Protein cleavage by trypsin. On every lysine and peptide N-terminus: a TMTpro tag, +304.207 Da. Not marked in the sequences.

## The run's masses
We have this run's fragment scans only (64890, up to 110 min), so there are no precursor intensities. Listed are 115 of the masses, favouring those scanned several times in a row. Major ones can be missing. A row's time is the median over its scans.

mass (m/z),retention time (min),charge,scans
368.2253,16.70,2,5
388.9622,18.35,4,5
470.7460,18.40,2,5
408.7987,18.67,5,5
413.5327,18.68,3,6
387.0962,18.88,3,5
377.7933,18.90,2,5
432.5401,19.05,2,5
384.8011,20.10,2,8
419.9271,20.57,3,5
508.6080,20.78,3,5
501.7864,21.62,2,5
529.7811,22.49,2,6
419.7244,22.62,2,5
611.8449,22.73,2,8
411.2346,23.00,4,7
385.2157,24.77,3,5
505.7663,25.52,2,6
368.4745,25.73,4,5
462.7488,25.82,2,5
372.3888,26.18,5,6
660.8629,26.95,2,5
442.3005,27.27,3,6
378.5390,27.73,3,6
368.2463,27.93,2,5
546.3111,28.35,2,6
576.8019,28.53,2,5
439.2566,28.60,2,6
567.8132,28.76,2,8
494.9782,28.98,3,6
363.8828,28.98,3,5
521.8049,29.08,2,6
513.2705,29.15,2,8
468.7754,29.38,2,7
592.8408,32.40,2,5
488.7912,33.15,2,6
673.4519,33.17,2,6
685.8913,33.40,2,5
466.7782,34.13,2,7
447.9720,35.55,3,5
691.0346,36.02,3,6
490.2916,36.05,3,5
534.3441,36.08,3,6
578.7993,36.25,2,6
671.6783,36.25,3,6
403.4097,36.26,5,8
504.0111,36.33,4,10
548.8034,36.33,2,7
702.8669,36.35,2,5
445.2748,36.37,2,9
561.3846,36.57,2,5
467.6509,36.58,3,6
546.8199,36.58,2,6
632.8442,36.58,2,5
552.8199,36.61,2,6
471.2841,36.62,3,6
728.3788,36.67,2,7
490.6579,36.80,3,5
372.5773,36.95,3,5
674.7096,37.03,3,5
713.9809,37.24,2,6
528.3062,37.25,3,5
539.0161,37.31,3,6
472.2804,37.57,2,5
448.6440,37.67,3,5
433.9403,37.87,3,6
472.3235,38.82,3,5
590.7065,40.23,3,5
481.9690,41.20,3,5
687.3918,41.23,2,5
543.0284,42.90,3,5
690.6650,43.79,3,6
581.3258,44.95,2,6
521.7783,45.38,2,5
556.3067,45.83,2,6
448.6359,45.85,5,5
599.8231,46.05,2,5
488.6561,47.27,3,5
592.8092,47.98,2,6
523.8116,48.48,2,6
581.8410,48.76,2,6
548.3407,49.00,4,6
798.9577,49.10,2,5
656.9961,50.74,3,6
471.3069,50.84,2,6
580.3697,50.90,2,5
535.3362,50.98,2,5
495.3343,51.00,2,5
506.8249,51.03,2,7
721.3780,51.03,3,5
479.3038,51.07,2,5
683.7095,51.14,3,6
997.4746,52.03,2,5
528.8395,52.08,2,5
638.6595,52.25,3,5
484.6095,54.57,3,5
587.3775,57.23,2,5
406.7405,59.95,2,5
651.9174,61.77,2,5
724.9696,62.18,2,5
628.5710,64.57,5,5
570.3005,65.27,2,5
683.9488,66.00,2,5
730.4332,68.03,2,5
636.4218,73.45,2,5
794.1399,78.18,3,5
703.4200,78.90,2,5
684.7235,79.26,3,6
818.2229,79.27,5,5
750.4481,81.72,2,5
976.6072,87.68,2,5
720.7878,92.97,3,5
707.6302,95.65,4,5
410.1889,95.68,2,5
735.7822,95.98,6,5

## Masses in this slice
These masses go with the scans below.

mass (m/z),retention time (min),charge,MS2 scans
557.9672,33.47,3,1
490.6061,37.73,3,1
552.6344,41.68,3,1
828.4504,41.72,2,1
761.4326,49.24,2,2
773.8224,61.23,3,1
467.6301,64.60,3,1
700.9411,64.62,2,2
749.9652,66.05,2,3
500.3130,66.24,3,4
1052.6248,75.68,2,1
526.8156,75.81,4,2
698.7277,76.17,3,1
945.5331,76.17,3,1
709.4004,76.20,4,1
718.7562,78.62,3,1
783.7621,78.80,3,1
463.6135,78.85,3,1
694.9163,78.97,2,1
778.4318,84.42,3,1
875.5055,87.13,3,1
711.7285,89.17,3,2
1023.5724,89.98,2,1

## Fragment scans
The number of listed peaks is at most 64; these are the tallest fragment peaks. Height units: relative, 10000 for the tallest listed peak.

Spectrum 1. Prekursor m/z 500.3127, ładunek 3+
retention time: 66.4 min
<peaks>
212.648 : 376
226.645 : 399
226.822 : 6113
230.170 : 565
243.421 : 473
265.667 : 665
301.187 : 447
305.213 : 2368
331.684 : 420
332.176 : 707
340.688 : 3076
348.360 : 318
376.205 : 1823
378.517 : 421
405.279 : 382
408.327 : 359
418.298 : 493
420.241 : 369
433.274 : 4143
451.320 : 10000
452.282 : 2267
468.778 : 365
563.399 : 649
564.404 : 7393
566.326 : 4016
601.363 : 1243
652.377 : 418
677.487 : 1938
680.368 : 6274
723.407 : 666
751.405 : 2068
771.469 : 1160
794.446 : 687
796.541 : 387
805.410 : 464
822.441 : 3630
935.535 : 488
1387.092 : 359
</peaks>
What each peak is:
  305.21 tag ion
  451.32 y1
  452.28 b1
  564.40 y2
  566.33 b2
  652.38 a3
  677.49 y3
  680.37 b3
  723.41 a4
  751.41 b4
  794.45 a5
  805.41 b5-17
  822.44 b5
  935.54 b6
Match: FNNAAIIK (almost certain)

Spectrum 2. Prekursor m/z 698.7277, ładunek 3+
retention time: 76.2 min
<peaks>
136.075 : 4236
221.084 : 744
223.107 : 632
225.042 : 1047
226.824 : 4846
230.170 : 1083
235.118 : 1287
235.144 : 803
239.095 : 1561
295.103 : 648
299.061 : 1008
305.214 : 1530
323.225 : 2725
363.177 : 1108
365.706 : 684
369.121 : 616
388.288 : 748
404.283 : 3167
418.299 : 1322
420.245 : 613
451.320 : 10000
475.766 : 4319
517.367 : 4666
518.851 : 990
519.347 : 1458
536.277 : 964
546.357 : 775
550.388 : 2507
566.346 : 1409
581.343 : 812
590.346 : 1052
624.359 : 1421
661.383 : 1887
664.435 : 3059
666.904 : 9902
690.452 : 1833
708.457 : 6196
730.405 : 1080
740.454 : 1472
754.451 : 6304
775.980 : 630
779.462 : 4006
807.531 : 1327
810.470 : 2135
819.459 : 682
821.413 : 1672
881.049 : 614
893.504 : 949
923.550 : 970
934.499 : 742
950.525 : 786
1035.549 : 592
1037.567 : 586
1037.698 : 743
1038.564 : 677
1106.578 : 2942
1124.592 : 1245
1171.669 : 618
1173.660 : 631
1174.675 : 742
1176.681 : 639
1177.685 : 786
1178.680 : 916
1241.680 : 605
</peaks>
What each peak is:
  136.08 Imm-Y
  305.21 tag ion
  404.28 b1
  451.32 y1
  517.37 b2
  550.39 y2
  664.44 b3
  690.45 y4-18
  708.46 y4
  779.46 b4
  807.53 y5
  893.50 b5
  950.53 b6
  1037.57 b7
  1038.56 b7 isotope
  1106.58 b8-18
  1124.59 b8
Match: VLFDNGSSYVGTVK (almost certain)

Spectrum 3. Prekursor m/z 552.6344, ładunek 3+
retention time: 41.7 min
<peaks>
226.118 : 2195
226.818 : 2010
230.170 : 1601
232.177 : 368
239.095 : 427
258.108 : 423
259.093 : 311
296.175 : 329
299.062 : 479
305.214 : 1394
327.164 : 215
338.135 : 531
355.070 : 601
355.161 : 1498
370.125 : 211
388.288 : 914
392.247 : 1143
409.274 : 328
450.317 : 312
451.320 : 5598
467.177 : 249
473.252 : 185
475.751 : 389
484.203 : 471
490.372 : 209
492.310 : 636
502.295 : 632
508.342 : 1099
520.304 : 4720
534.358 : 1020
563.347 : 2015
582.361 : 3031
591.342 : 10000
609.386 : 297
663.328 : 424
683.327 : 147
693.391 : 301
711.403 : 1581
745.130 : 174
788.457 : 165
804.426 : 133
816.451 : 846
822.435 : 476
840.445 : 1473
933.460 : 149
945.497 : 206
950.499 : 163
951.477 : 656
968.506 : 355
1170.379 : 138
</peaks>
What each peak is:
  226.12 int. PQ
  258.11 int. QE
  259.09 int. EE
  305.21 tag ion
  355.16 int. PQE
  392.25 b1
  451.32 y1
  475.75 y5-18(2+)
  484.20 int. PQEE
  492.31 a2
  502.30 b2-18
  520.30 b2
  563.35 a3
  582.36 y2
  591.34 b3
  693.39 y3-18
  711.40 y3
  788.46 a5
  816.45 b5
  822.44 y4-18
  840.45 y4
  945.50 b6
  950.50 y5-18
  951.48 y5-17
  968.51 y5
Match: SQAPQEEMK (almost certain)

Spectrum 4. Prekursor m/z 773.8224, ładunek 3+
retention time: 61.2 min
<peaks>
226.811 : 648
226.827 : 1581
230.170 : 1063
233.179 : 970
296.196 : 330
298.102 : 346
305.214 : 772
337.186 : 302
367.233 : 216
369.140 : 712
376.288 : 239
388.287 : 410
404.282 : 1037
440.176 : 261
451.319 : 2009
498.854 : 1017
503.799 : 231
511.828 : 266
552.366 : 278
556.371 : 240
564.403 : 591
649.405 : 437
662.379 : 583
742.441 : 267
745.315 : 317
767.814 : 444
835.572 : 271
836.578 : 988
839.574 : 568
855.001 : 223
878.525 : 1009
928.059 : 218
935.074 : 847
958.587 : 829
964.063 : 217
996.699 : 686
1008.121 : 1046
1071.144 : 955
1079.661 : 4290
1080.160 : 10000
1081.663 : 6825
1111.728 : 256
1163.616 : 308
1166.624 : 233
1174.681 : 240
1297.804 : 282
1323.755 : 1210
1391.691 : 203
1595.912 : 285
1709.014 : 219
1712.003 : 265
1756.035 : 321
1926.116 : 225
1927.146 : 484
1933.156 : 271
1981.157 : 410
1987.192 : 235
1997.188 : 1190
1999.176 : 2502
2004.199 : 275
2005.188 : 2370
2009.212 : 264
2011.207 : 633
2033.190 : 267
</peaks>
What each peak is:
  305.21 tag ion
  376.29 a1
  404.28 b1
  451.32 y1
  498.85 y3(2+)
  511.83 b4(2+)
  556.37 y4(2+)
  564.40 y2
  649.41 y5(2+)
  662.38 b6(2+)
  742.44 y7(2+)
  767.81 p-18(3+)
  836.58 b2
  878.53 b7(2+)
  935.07 b8(2+)
  958.59 y8(2+)
  996.70 y3
  1111.73 y4
  1297.80 y5
  1323.76 b6
  1756.04 b7
Match: VKGEWDKIK (almost certain)

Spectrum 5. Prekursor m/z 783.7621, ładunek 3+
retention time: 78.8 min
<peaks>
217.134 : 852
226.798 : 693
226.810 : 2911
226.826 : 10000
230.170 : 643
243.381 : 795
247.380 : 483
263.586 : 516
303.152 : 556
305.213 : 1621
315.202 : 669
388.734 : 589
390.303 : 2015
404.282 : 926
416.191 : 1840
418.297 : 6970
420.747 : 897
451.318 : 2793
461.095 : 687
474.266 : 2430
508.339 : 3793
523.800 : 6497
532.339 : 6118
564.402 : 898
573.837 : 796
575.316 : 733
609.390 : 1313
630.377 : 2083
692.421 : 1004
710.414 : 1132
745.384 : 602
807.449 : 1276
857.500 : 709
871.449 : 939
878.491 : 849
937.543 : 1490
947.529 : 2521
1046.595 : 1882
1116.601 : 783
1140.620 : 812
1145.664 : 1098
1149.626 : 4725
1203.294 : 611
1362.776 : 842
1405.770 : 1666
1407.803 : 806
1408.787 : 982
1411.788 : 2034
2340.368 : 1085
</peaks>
What each peak is:
  305.21 tag ion
  404.28 b1
  416.19 int. PFGN
  451.32 y1
  508.34 y2
  532.34 b2
  609.39 y3
  692.42 y4-64
  807.45 y5-64
  871.45 y5
  878.49 y6-64
  947.53 b6
  1046.60 b7
  1140.62 y8-64
  1145.66 b8
  1407.80 b10
Match: VQPFGNVVVYADM[Oxidation]TGK (almost certain)

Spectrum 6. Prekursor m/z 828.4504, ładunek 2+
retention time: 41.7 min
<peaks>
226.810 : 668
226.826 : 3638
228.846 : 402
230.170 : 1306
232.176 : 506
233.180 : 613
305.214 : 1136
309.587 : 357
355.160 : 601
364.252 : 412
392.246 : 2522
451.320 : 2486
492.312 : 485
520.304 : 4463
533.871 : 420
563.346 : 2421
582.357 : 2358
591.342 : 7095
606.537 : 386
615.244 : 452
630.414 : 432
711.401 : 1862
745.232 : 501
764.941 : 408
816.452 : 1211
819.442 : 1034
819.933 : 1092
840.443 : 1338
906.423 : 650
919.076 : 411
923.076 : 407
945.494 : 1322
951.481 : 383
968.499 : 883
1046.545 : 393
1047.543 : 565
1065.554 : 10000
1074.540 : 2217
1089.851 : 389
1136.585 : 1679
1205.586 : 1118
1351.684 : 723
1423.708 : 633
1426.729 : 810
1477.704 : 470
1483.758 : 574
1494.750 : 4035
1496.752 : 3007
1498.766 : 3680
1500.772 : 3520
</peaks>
The same neutral mass as scan 3, at another charge and at about the same time. Shared peaks include scan 3's b3, b5, b6, y1, y2, y3, y4 and y5.
What each peak is:
  305.21 tag ion
  355.16 int. PQE
  364.25 a1
  392.25 b1
  451.32 y1
  492.31 a2
  520.30 b2
  563.35 a3
  582.36 y2
  591.34 b3
  615.24 int. PQEEM
  711.40 y3
  816.45 b5
  819.44 p-18(2+)
  819.93 p-17(2+)
  840.44 y4
  945.49 b6
  951.48 y5-17
  968.50 y5
  1046.55 a7
  1047.54 y6-18
  1065.55 y6
  1074.54 b7
  1136.59 y7
  1205.59 b8
Match: SQAPQEEMK (almost certain)

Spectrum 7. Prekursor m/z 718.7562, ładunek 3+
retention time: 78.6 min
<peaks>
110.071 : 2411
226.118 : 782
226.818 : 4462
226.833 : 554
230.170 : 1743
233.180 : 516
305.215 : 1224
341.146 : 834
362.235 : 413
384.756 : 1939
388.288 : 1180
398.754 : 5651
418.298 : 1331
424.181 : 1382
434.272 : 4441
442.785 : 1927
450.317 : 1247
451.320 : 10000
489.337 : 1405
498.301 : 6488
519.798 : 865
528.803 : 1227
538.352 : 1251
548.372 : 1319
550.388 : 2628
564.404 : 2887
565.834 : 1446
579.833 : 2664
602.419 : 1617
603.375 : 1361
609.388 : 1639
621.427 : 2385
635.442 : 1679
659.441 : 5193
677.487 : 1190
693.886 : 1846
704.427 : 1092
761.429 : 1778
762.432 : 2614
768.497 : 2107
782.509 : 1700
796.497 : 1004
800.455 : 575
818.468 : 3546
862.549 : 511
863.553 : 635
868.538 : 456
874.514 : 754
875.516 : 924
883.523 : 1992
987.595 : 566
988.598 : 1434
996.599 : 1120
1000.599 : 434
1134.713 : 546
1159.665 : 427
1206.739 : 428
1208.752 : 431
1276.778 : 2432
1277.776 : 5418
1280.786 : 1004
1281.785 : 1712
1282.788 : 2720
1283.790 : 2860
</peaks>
What each peak is:
  110.07 Imm-H
  305.22 tag ion
  384.76 y4(2+)
  398.75 b5(2+)
  418.30 b1
  434.27 b6(2+)
  451.32 y1
  489.34 b2
  498.30 b7(2+)
  550.39 y2
  579.83 b8(2+)
  602.42 b3
  621.43 y3
  659.44 b4
  693.89 b10(2+)
  768.50 y4
  796.50 b5
  883.52 y5
  996.60 y6
  1159.67 y7
Match: IALGHAQYIDFAVK (almost certain)

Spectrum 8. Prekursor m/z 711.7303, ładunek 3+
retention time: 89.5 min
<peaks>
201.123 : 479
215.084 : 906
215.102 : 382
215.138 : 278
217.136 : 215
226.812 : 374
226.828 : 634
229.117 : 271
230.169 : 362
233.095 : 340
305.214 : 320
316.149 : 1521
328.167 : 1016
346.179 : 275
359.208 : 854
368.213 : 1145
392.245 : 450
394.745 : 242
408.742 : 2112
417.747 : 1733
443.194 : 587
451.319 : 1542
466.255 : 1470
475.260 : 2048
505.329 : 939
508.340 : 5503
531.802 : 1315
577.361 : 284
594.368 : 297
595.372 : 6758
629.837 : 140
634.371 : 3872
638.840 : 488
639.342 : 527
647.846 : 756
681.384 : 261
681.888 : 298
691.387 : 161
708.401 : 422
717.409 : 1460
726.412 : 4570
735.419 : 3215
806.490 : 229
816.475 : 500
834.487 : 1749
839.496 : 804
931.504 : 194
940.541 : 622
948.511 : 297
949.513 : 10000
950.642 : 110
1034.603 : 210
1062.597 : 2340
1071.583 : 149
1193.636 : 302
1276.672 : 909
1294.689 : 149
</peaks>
What each peak is:
  201.12 int. TV
  215.08 int. MT-18
  215.10 int. VD
  215.14 int. TL
  229.12 int. DL
  233.10 int. MT
  305.21 tag ion
  316.15 int. TVD
  328.17 int. LMT-18
  346.18 int. LMT
  392.25 b1
  451.32 y1
  505.33 b2
  508.34 y2
  577.36 y3-18
  595.37 y3
  634.37 b3
  708.40 y4-18
  717.41 b4-18
  726.41 y4
  735.42 b4
  806.49 a5
  816.48 b5-18
  834.49 b5
  839.50 y5
  931.50 b6-18
  940.54 y6
  949.51 b6
  1034.60 a7
  1062.60 b7
  1071.58 y7
  1193.64 b8
  1276.67 b9-18
  1294.69 b9
Match: SIETVDLMTLMSGK (more likely than not) / SLETVDLMTLMSGK (less likely)
Mass alone cannot separate the I and L versions.

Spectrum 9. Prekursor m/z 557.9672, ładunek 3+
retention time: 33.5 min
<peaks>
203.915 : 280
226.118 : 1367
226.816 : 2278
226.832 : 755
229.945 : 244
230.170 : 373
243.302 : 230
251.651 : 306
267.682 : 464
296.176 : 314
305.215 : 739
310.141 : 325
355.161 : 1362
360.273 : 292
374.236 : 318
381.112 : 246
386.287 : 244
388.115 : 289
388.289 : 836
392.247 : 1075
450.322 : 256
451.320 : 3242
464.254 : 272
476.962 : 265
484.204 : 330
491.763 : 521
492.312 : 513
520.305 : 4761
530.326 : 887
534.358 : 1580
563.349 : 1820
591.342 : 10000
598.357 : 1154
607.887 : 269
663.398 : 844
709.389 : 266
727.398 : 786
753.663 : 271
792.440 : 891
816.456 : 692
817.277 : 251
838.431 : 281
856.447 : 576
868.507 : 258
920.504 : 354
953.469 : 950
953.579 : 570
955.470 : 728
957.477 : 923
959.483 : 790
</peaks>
Against scan 6, this peptide measures about 15.99 Da heavier. Shared peaks include scan 6's b1, b2, b3, b5 and y1. Shifted by that mass: scan 6's y2 to 598.36, y3 to 727.40, y4 to 856.45.
What each peak is:
  226.12 int. PQ
  305.22 tag ion
  355.16 int. PQE
  392.25 b1
  451.32 y1
  484.20 int. PQEE
  492.31 a2
  520.31 b2
  534.36 y2-64
  563.35 a3
  591.34 b3
  598.36 y2
  663.40 y3-64
  709.39 y3-18
  727.40 y3
  792.44 y4-64
  816.46 b5
  838.43 y4-18
  856.45 y4
  920.50 y5-64
Match: SQAPQEEM[Oxidation]K (almost certain)

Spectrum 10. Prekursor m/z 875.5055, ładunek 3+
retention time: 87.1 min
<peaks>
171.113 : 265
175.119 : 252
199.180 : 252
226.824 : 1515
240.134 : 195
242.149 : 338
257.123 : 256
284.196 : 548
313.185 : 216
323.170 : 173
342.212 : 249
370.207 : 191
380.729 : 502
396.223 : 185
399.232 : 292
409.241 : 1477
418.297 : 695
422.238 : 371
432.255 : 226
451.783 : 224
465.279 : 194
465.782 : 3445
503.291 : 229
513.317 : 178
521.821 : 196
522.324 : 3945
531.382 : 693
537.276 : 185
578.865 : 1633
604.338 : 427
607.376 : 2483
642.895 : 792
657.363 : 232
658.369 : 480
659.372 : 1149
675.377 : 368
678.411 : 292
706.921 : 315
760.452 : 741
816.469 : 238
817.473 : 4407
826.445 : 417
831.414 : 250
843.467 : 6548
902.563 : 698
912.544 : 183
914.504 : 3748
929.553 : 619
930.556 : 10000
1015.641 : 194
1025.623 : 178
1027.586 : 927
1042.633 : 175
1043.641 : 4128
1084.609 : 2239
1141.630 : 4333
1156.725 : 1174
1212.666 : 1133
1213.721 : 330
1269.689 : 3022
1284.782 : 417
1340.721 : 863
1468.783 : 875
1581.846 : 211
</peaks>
What each peak is:
  171.11 int. GL
  175.12 y1
  240.13 int. APA
  242.15 int. IGA
  257.12 int. GAAG
  284.20 int. GLI
  313.19 int. IGAA
  418.30 b1
  422.24 y9(2+)
  432.26 y4
  503.29 y5
  531.38 b2
  604.34 y6
  657.36 y7-18
  675.38 y7
  760.45 b4
  817.47 b5
  826.45 y9-17
  843.47 y9
  902.56 a6
  912.54 b6-18
  914.50 y10
  930.56 b6
  1015.64 a7
  1025.62 b7-18
  1027.59 y11
  1043.64 b7
  1084.61 y12
  1141.63 y13
  1156.73 b8
  1212.67 y14
  1269.69 y15
  1284.78 b10
  1340.72 y16
  1468.78 y18
Match: LINDGLIIGAAGAGGLAPAATAGSLR (almost certain)

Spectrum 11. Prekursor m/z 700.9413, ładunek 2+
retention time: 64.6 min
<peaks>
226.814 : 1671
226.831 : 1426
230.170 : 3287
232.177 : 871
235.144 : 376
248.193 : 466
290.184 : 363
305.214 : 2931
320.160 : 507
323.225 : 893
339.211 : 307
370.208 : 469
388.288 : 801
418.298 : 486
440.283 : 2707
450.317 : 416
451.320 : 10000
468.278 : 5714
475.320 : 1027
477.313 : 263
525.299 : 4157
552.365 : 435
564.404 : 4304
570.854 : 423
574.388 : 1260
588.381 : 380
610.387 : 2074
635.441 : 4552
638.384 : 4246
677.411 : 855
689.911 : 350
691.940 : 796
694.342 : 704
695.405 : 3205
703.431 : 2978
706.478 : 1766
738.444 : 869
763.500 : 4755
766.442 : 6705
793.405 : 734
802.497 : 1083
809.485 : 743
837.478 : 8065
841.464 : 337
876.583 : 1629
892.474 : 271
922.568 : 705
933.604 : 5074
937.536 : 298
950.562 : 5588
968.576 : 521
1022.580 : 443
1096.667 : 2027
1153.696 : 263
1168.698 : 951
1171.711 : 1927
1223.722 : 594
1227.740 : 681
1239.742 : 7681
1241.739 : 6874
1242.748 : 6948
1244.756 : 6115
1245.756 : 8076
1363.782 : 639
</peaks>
What each peak is:
  305.21 tag ion
  440.28 a1
  451.32 y1
  468.28 b1
  525.30 b2
  564.40 y2
  610.39 a3
  635.44 y3
  638.38 b3
  691.94 p-18(2+)
  695.41 b4
  706.48 y4
  738.44 a5
  763.50 y5
  766.44 b5
  809.49 a6
  837.48 b6
  876.58 y6
  922.57 a7
  933.60 y7
  950.56 b7
Match: YGLGAAIK (almost certain)

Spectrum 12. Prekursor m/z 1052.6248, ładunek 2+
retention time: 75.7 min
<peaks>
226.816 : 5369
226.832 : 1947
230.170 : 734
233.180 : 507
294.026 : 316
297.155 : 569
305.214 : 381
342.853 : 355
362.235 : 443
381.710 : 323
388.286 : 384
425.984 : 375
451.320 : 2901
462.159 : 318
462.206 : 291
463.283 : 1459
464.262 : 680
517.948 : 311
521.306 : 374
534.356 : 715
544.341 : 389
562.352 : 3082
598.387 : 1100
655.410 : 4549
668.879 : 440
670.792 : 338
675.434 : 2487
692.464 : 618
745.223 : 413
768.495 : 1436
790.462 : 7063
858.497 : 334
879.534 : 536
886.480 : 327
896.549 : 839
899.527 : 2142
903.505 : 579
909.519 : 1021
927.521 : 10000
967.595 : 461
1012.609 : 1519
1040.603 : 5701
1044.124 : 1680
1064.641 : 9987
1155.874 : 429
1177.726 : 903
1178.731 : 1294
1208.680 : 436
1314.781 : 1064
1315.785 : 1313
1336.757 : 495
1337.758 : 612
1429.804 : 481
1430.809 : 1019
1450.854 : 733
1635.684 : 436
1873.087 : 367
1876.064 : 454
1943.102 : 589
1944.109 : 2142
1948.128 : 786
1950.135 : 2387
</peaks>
What each peak is:
  297.16 int. PAQ
  305.21 tag ion
  362.24 b1
  451.32 y1
  463.28 b2
  534.36 a3
  544.34 b3-18
  562.35 b3
  598.39 y2
  655.41 y3
  668.88 b10(2+)
  675.43 b4
  768.50 y4
  790.46 b5
  879.53 y5-17
  896.55 y5
  899.53 a6
  909.52 b6-18
  927.52 b6
  967.60 y6
  1012.61 a7
  1040.60 b7
  1064.64 y7
  1177.73 y8
  1178.73 y8 isotope
  1314.78 y9
  1315.79 y9 isotope
  1336.76 b10
  1337.76 b10 isotope
  1429.80 y10
Match: GTVIDHIPAQIGFK (almost certain)

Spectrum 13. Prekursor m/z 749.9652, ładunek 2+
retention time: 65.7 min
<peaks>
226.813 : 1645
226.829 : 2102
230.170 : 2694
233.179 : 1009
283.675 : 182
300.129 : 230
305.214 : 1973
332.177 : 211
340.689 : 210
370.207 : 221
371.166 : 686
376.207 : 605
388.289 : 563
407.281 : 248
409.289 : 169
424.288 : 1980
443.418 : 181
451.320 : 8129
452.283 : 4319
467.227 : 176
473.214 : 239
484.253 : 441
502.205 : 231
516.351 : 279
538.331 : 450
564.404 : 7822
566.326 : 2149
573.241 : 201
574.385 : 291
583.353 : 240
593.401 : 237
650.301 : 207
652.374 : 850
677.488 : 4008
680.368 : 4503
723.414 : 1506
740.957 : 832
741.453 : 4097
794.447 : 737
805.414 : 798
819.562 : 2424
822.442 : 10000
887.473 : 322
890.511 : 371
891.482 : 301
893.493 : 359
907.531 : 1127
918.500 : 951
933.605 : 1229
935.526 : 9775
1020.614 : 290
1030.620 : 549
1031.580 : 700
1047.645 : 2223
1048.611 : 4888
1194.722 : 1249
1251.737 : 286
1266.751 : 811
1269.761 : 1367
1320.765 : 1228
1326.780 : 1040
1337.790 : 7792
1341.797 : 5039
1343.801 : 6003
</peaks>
The same neutral mass as scan 1, in a different charge state. The peaks in common include scan 1's b1, b2, b3, b5, b6, y1, y2 and y3.
What each peak is:
  300.13 int. NNA
  305.21 tag ion
  370.21 int. NAAI
  371.17 int. NNAA
  424.29 a1
  451.32 y1
  452.28 b1
  538.33 a2
  564.40 y2
  566.33 b2
  652.37 a3
  677.49 y3
  680.37 b3
  740.96 p-18(2+)
  741.45 p-17(2+)
  794.45 a5
  805.41 b5-17
  819.56 y5
  822.44 b5
  907.53 a6
  918.50 b6-17
  933.61 y6
  935.53 b6
  1020.61 a7
  1031.58 b7-17
  1047.65 y7
  1048.61 b7
Match: FNNAAIIK (almost certain)

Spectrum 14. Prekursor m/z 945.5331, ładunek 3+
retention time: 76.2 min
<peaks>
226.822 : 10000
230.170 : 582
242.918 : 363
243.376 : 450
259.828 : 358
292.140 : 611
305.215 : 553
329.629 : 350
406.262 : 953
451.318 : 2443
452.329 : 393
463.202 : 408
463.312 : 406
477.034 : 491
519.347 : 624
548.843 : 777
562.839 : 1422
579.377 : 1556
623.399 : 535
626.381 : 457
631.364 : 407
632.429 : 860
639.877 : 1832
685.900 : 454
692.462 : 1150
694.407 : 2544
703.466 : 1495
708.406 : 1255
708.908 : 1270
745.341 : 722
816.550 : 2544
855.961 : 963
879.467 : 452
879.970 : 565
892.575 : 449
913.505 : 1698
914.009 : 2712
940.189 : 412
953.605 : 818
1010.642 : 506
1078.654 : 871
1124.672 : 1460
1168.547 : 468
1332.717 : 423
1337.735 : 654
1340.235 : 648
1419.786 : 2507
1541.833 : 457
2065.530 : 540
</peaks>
What each peak is:
  292.14 int. PGH
  305.22 tag ion
  406.26 b1
  451.32 y1
  519.35 b2
  562.84 b8(2+)
  579.38 y2
  631.36 b10-17(2+)
  632.43 b3
  639.88 b10(2+)
  692.46 y3
  703.47 b4
  708.41 b11(2+)
  708.91 b11(2+) isotope
  816.55 b5
  855.96 y12(2+)
  892.58 y5
  953.61 b6
  1010.64 b7
  1078.65 y6
  1124.67 b8
  1419.79 y9
Match: TIIALHGNPGHPEDWSLLQK (almost certain)

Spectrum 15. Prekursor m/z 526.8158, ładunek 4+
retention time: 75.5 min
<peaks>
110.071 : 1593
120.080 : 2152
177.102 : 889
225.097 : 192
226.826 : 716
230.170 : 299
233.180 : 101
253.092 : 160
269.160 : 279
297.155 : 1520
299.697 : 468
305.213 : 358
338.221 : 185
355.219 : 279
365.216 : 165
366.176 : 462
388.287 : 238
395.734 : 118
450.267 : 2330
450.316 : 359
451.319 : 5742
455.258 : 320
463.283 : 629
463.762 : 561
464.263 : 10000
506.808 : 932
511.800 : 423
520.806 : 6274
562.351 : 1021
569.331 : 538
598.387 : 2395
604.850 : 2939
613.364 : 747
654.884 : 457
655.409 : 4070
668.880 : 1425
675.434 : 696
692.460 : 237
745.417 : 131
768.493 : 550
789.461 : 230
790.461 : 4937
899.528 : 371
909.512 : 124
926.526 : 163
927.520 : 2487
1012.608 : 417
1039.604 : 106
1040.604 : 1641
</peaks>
The same neutral mass as scan 12, in a different charge state and at about the same time. Recurring here: that scan's b5, b6, b7, b10(2+), y1, y2, y3 and y4.
What each peak is:
  110.07 Imm-H
  120.08 Imm-F
  225.10 int. DH-28
  253.09 int. DH
  297.16 int. PAQ
  299.70 y2(2+)
  305.21 tag ion
  366.18 int. IDH
  451.32 y1
  455.26 b6-18(2+)
  463.28 b2
  464.26 b6(2+)
  511.80 b7-18(2+)
  520.81 b7(2+)
  562.35 b3
  569.33 b8(2+)
  598.39 y2
  604.85 b9(2+)
  655.41 y3
  668.88 b10(2+)
  675.43 b4
  745.42 b12-17(2+)
  768.49 y4
  790.46 b5
  899.53 a6
  909.51 b6-18
  927.52 b6
  1012.61 a7
  1040.60 b7
Match: GTVIDHIPAQIGFK (almost certain)

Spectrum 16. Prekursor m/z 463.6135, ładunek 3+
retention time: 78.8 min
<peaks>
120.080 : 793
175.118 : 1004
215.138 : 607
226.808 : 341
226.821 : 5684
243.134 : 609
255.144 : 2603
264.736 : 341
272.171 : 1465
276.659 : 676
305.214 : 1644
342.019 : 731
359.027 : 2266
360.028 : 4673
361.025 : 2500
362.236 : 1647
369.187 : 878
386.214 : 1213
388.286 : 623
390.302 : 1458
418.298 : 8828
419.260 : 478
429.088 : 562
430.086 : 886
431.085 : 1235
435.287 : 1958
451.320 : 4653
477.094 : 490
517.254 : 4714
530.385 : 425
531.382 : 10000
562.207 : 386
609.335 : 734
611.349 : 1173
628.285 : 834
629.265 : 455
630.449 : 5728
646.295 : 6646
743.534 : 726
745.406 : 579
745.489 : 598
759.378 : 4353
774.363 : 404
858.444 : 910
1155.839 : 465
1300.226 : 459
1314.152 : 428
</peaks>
What each peak is:
  175.12 y1
  215.14 int. IE-28
  243.13 int. IE
  255.14 y2-17
  272.17 y2
  305.21 tag ion
  369.19 y3-17
  386.21 y3
  390.30 a1
  418.30 b1
  517.25 y4
  531.38 b2
  628.29 y5-18
  629.27 y5-17
  630.45 b3
  646.30 y5
  743.53 b4
  759.38 y6
  858.44 y7
Match: LIVIEMNPR (almost certain)

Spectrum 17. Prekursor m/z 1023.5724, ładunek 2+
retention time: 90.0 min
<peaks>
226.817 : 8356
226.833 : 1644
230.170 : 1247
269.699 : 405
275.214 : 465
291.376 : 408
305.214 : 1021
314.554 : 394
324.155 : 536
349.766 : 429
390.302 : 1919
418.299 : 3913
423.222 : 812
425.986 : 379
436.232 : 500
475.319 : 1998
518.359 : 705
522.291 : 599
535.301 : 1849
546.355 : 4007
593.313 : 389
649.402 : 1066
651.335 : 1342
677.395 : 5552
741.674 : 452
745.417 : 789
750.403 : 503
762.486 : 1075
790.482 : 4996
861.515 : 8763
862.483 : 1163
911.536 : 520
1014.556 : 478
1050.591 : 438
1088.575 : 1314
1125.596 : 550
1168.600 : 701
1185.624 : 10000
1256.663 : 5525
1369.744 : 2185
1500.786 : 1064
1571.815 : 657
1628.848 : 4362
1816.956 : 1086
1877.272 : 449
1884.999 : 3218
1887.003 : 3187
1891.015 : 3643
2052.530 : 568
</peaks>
What each peak is:
  305.21 tag ion
  324.16 int. PPE
  390.30 a1
  418.30 b1
  423.22 int. PPEV
  436.23 y3
  475.32 b2
  518.36 a3
  522.29 int. PPEVV
  535.30 y4
  546.36 b3
  593.31 y10(2+)
  649.40 a4
  651.34 int. PPEVVE
  677.40 b4
  762.49 a5
  790.48 b5
  861.52 b6
  862.48 y7
  1014.56 p-18(2+)
  1088.58 y9
  1168.60 y10-17
  1185.62 y10
  1256.66 y11
  1369.74 y12
  1500.79 y13
  1571.82 y14
  1628.85 y15
Match: LGAMIAPPEVVEVFNR (almost certain)

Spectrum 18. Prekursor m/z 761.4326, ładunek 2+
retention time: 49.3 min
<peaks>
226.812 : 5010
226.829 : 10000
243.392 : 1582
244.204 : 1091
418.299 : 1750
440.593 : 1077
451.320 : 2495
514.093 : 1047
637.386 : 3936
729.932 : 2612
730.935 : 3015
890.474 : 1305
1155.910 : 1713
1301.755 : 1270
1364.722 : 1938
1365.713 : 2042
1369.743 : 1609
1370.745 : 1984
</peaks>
What each peak is: -
Match: not identified

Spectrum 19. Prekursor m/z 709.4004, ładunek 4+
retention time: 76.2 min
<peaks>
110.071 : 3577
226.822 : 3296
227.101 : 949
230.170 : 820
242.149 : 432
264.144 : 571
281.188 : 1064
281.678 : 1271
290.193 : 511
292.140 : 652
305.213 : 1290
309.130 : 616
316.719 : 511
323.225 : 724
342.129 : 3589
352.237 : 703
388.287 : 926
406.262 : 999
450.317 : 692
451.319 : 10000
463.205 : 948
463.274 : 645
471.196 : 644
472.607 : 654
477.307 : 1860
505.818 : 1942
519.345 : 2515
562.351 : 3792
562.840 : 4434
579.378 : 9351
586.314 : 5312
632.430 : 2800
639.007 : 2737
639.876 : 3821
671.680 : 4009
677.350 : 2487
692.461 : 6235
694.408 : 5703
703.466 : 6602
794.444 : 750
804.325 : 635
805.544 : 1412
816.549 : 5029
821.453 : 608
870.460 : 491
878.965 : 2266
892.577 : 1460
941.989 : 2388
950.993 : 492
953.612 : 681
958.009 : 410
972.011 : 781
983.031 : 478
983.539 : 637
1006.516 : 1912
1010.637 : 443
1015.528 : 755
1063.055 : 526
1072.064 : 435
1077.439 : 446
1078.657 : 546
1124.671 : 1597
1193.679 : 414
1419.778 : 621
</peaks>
Same neutral mass as scan 14, at another charge and at about the same time. Recurring here: that scan's b8(2+), b10(2+), y1, y2, y3, y5, y6 and y9.
What each peak is:
  110.07 Imm-H
  227.10 int. PE
  242.15 int. LQ
  281.68 y2-17(2+)
  290.19 y2(2+)
  292.14 int. PGH
  305.21 tag ion
  309.13 int. HGN
  342.13 int. PED
  406.26 b1
  451.32 y1
  472.61 b11(3+)
  477.31 b6(2+)
  505.82 b7(2+)
  519.35 b2
  562.35 y2-17
  562.84 b8(2+)
  579.38 y2
  586.31 b14(3+)
  632.43 b3
  639.88 b10(2+)
  677.35 b16(3+)
  692.46 y3
  703.47 b4
  805.54 y4
  816.55 b5
  821.45 b13(2+)
  870.46 b14-17(2+)
  878.97 b14(2+)
  892.58 y5
  953.61 b6
  972.01 b15(2+)
  1006.52 b16-18(2+)
  1010.64 b7
  1015.53 b16(2+)
  1063.06 b17-18(2+)
  1072.06 b17(2+)
  1078.66 y6
  1124.67 b8
  1193.68 y7
  1419.78 y9
Match: TIIALHGNPGHPEDWSLLQK (almost certain)

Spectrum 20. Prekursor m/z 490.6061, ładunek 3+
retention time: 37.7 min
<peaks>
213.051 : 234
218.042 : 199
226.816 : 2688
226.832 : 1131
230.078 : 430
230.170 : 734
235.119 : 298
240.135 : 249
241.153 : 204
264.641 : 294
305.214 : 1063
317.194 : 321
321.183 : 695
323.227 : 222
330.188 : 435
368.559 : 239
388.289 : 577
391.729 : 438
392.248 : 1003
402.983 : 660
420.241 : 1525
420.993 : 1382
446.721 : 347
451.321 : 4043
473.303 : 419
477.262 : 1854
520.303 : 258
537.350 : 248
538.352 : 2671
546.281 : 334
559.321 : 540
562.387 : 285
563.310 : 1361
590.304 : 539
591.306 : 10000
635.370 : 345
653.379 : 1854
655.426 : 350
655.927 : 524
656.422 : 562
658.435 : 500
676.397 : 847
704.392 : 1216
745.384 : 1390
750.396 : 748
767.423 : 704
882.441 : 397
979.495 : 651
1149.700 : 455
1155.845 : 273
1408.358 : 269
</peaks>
What each peak is:
  305.21 tag ion
  317.19 y3
  391.73 b5(2+)
  392.25 b1
  473.30 b2-18
  559.32 y5
  745.38 y7
  882.44 y8
  979.50 y9
Match: SVPHGEIEAAR (highly likely)

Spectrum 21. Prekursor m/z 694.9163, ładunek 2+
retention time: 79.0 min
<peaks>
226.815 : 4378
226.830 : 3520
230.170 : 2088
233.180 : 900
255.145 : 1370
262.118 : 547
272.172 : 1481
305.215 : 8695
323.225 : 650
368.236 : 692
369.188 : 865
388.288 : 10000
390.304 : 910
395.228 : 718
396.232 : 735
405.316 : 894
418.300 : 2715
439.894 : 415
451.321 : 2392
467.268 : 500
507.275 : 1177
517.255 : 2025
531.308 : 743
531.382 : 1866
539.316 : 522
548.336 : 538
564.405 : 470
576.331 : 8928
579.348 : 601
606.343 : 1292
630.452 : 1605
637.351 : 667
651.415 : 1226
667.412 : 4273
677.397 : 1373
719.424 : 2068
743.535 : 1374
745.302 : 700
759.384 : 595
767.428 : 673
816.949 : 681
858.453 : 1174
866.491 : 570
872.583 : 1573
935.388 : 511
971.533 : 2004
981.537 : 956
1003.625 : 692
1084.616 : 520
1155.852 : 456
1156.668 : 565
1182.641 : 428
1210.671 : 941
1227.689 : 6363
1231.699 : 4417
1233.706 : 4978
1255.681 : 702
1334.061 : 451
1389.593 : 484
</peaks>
Same neutral mass as scan 16, at another charge and at about the same time. Recurring here: scan 16's b1, b2, b3, b4, y2, y4, y6 and y7.
What each peak is:
  255.15 y2-17
  272.17 y2
  305.22 tag ion
  369.19 y3-17
  390.30 a1
  418.30 b1
  517.26 y4
  531.38 b2
  630.45 b3
  743.54 b4
  759.38 y6
  858.45 y7
  872.58 b5
  971.53 y8
  1003.63 b6
Match: LIVIEMNPR (almost certain)

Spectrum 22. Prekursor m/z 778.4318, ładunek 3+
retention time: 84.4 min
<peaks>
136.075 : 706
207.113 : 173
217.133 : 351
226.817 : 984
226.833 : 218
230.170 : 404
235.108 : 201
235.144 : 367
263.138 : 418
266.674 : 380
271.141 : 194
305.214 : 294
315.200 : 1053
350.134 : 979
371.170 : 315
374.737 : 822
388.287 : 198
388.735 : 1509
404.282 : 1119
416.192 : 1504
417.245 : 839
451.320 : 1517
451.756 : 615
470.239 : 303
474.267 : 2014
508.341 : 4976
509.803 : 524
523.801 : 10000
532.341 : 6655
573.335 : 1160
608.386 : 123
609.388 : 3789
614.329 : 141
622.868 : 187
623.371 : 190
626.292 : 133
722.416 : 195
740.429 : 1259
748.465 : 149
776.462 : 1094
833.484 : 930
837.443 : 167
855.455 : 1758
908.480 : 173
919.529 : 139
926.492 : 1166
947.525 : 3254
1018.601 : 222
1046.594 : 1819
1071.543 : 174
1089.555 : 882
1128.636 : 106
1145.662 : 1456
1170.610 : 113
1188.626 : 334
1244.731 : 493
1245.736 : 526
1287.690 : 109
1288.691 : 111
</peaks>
Against scan 5, this peptide measures about 15.99 Da lighter. The peaks in common include scan 5's b1, b2, b6, b7, b8, y1, y2 and y3. Moved by the same mass: scan 5's y5 to 855.46.
What each peak is:
  136.08 Imm-Y
  207.11 int. YA-28
  235.11 int. YA
  235.14 int. VY-28
  263.14 int. VY
  271.14 int. GNV
  305.21 tag ion
  350.13 int. YAD
  404.28 b1
  416.19 int. PFGN
  451.32 y1
  508.34 y2
  532.34 b2
  609.39 y3
  614.33 int. PFGNVV
  722.42 y4-18
  740.43 y4
  748.47 a4
  776.46 b4
  833.48 b5
  837.44 y5-18
  855.46 y5
  908.48 y6-18
  919.53 a6
  926.49 y6
  947.53 b6
  1018.60 a7
  1046.59 b7
  1071.54 y7-18
  1089.56 y7
  1128.64 b8-17
  1145.66 b8
  1170.61 y8-18
  1188.63 y8
  1244.73 b9
  1245.74 b9 isotope
  1287.69 y9
  1288.69 y9 isotope
Match: VQPFGNVVVYADMTGK (almost certain)

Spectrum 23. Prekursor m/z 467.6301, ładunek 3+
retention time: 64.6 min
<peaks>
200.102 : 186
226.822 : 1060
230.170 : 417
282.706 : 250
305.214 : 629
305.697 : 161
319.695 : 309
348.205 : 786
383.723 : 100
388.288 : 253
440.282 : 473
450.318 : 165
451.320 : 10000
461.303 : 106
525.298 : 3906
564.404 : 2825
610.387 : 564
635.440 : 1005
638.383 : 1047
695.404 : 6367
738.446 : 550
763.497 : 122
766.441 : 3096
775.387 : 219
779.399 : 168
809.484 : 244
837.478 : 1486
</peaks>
Same neutral mass as scan 11, in a different charge state and at about the same time. The peaks in common include that scan's b3, b4, b5, b6, y1, y2, y3 and y5.
What each peak is:
  200.10 int. GAA
  282.71 y2(2+)
  305.21 tag ion
  440.28 a1
  451.32 y1
  525.30 b2
  564.40 y2
  610.39 a3
  635.44 y3
  638.38 b3
  695.40 b4
  738.45 a5
  763.50 y5
  766.44 b5
  809.48 a6
  837.48 b6
Match: YGLGAAIK (almost certain)

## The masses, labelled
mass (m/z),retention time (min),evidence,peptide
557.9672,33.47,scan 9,SQAPQEEM[Oxidation]K
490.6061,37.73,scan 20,SVPHGEIEAAR
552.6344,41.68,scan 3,SQAPQEEMK
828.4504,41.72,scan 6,SQAPQEEMK
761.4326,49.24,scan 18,unknown
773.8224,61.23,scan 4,VKGEWDKIK
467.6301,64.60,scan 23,YGLGAAIK
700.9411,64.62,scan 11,YGLGAAIK
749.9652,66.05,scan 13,FNNAAIIK
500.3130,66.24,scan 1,FNNAAIIK
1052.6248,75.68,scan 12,GTVIDHIPAQIGFK
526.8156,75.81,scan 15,GTVIDHIPAQIGFK
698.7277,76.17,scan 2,VLFDNGSSYVGTVK
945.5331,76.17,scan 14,TIIALHGNPGHPEDWSLLQK
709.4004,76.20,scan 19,TIIALHGNPGHPEDWSLLQK
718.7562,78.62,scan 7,IALGHAQYIDFAVK
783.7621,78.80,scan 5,VQPFGNVVVYADM[Oxidation]TGK
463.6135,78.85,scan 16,LIVIEMNPR
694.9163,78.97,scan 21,LIVIEMNPR
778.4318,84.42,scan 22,VQPFGNVVVYADMTGK
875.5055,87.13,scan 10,LINDGLIIGAAGAGGLAPAATAGSLR
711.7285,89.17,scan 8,SIETVDLMTLMSGK (I or L uncertain)
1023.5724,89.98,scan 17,LGAMIAPPEVVEVFNR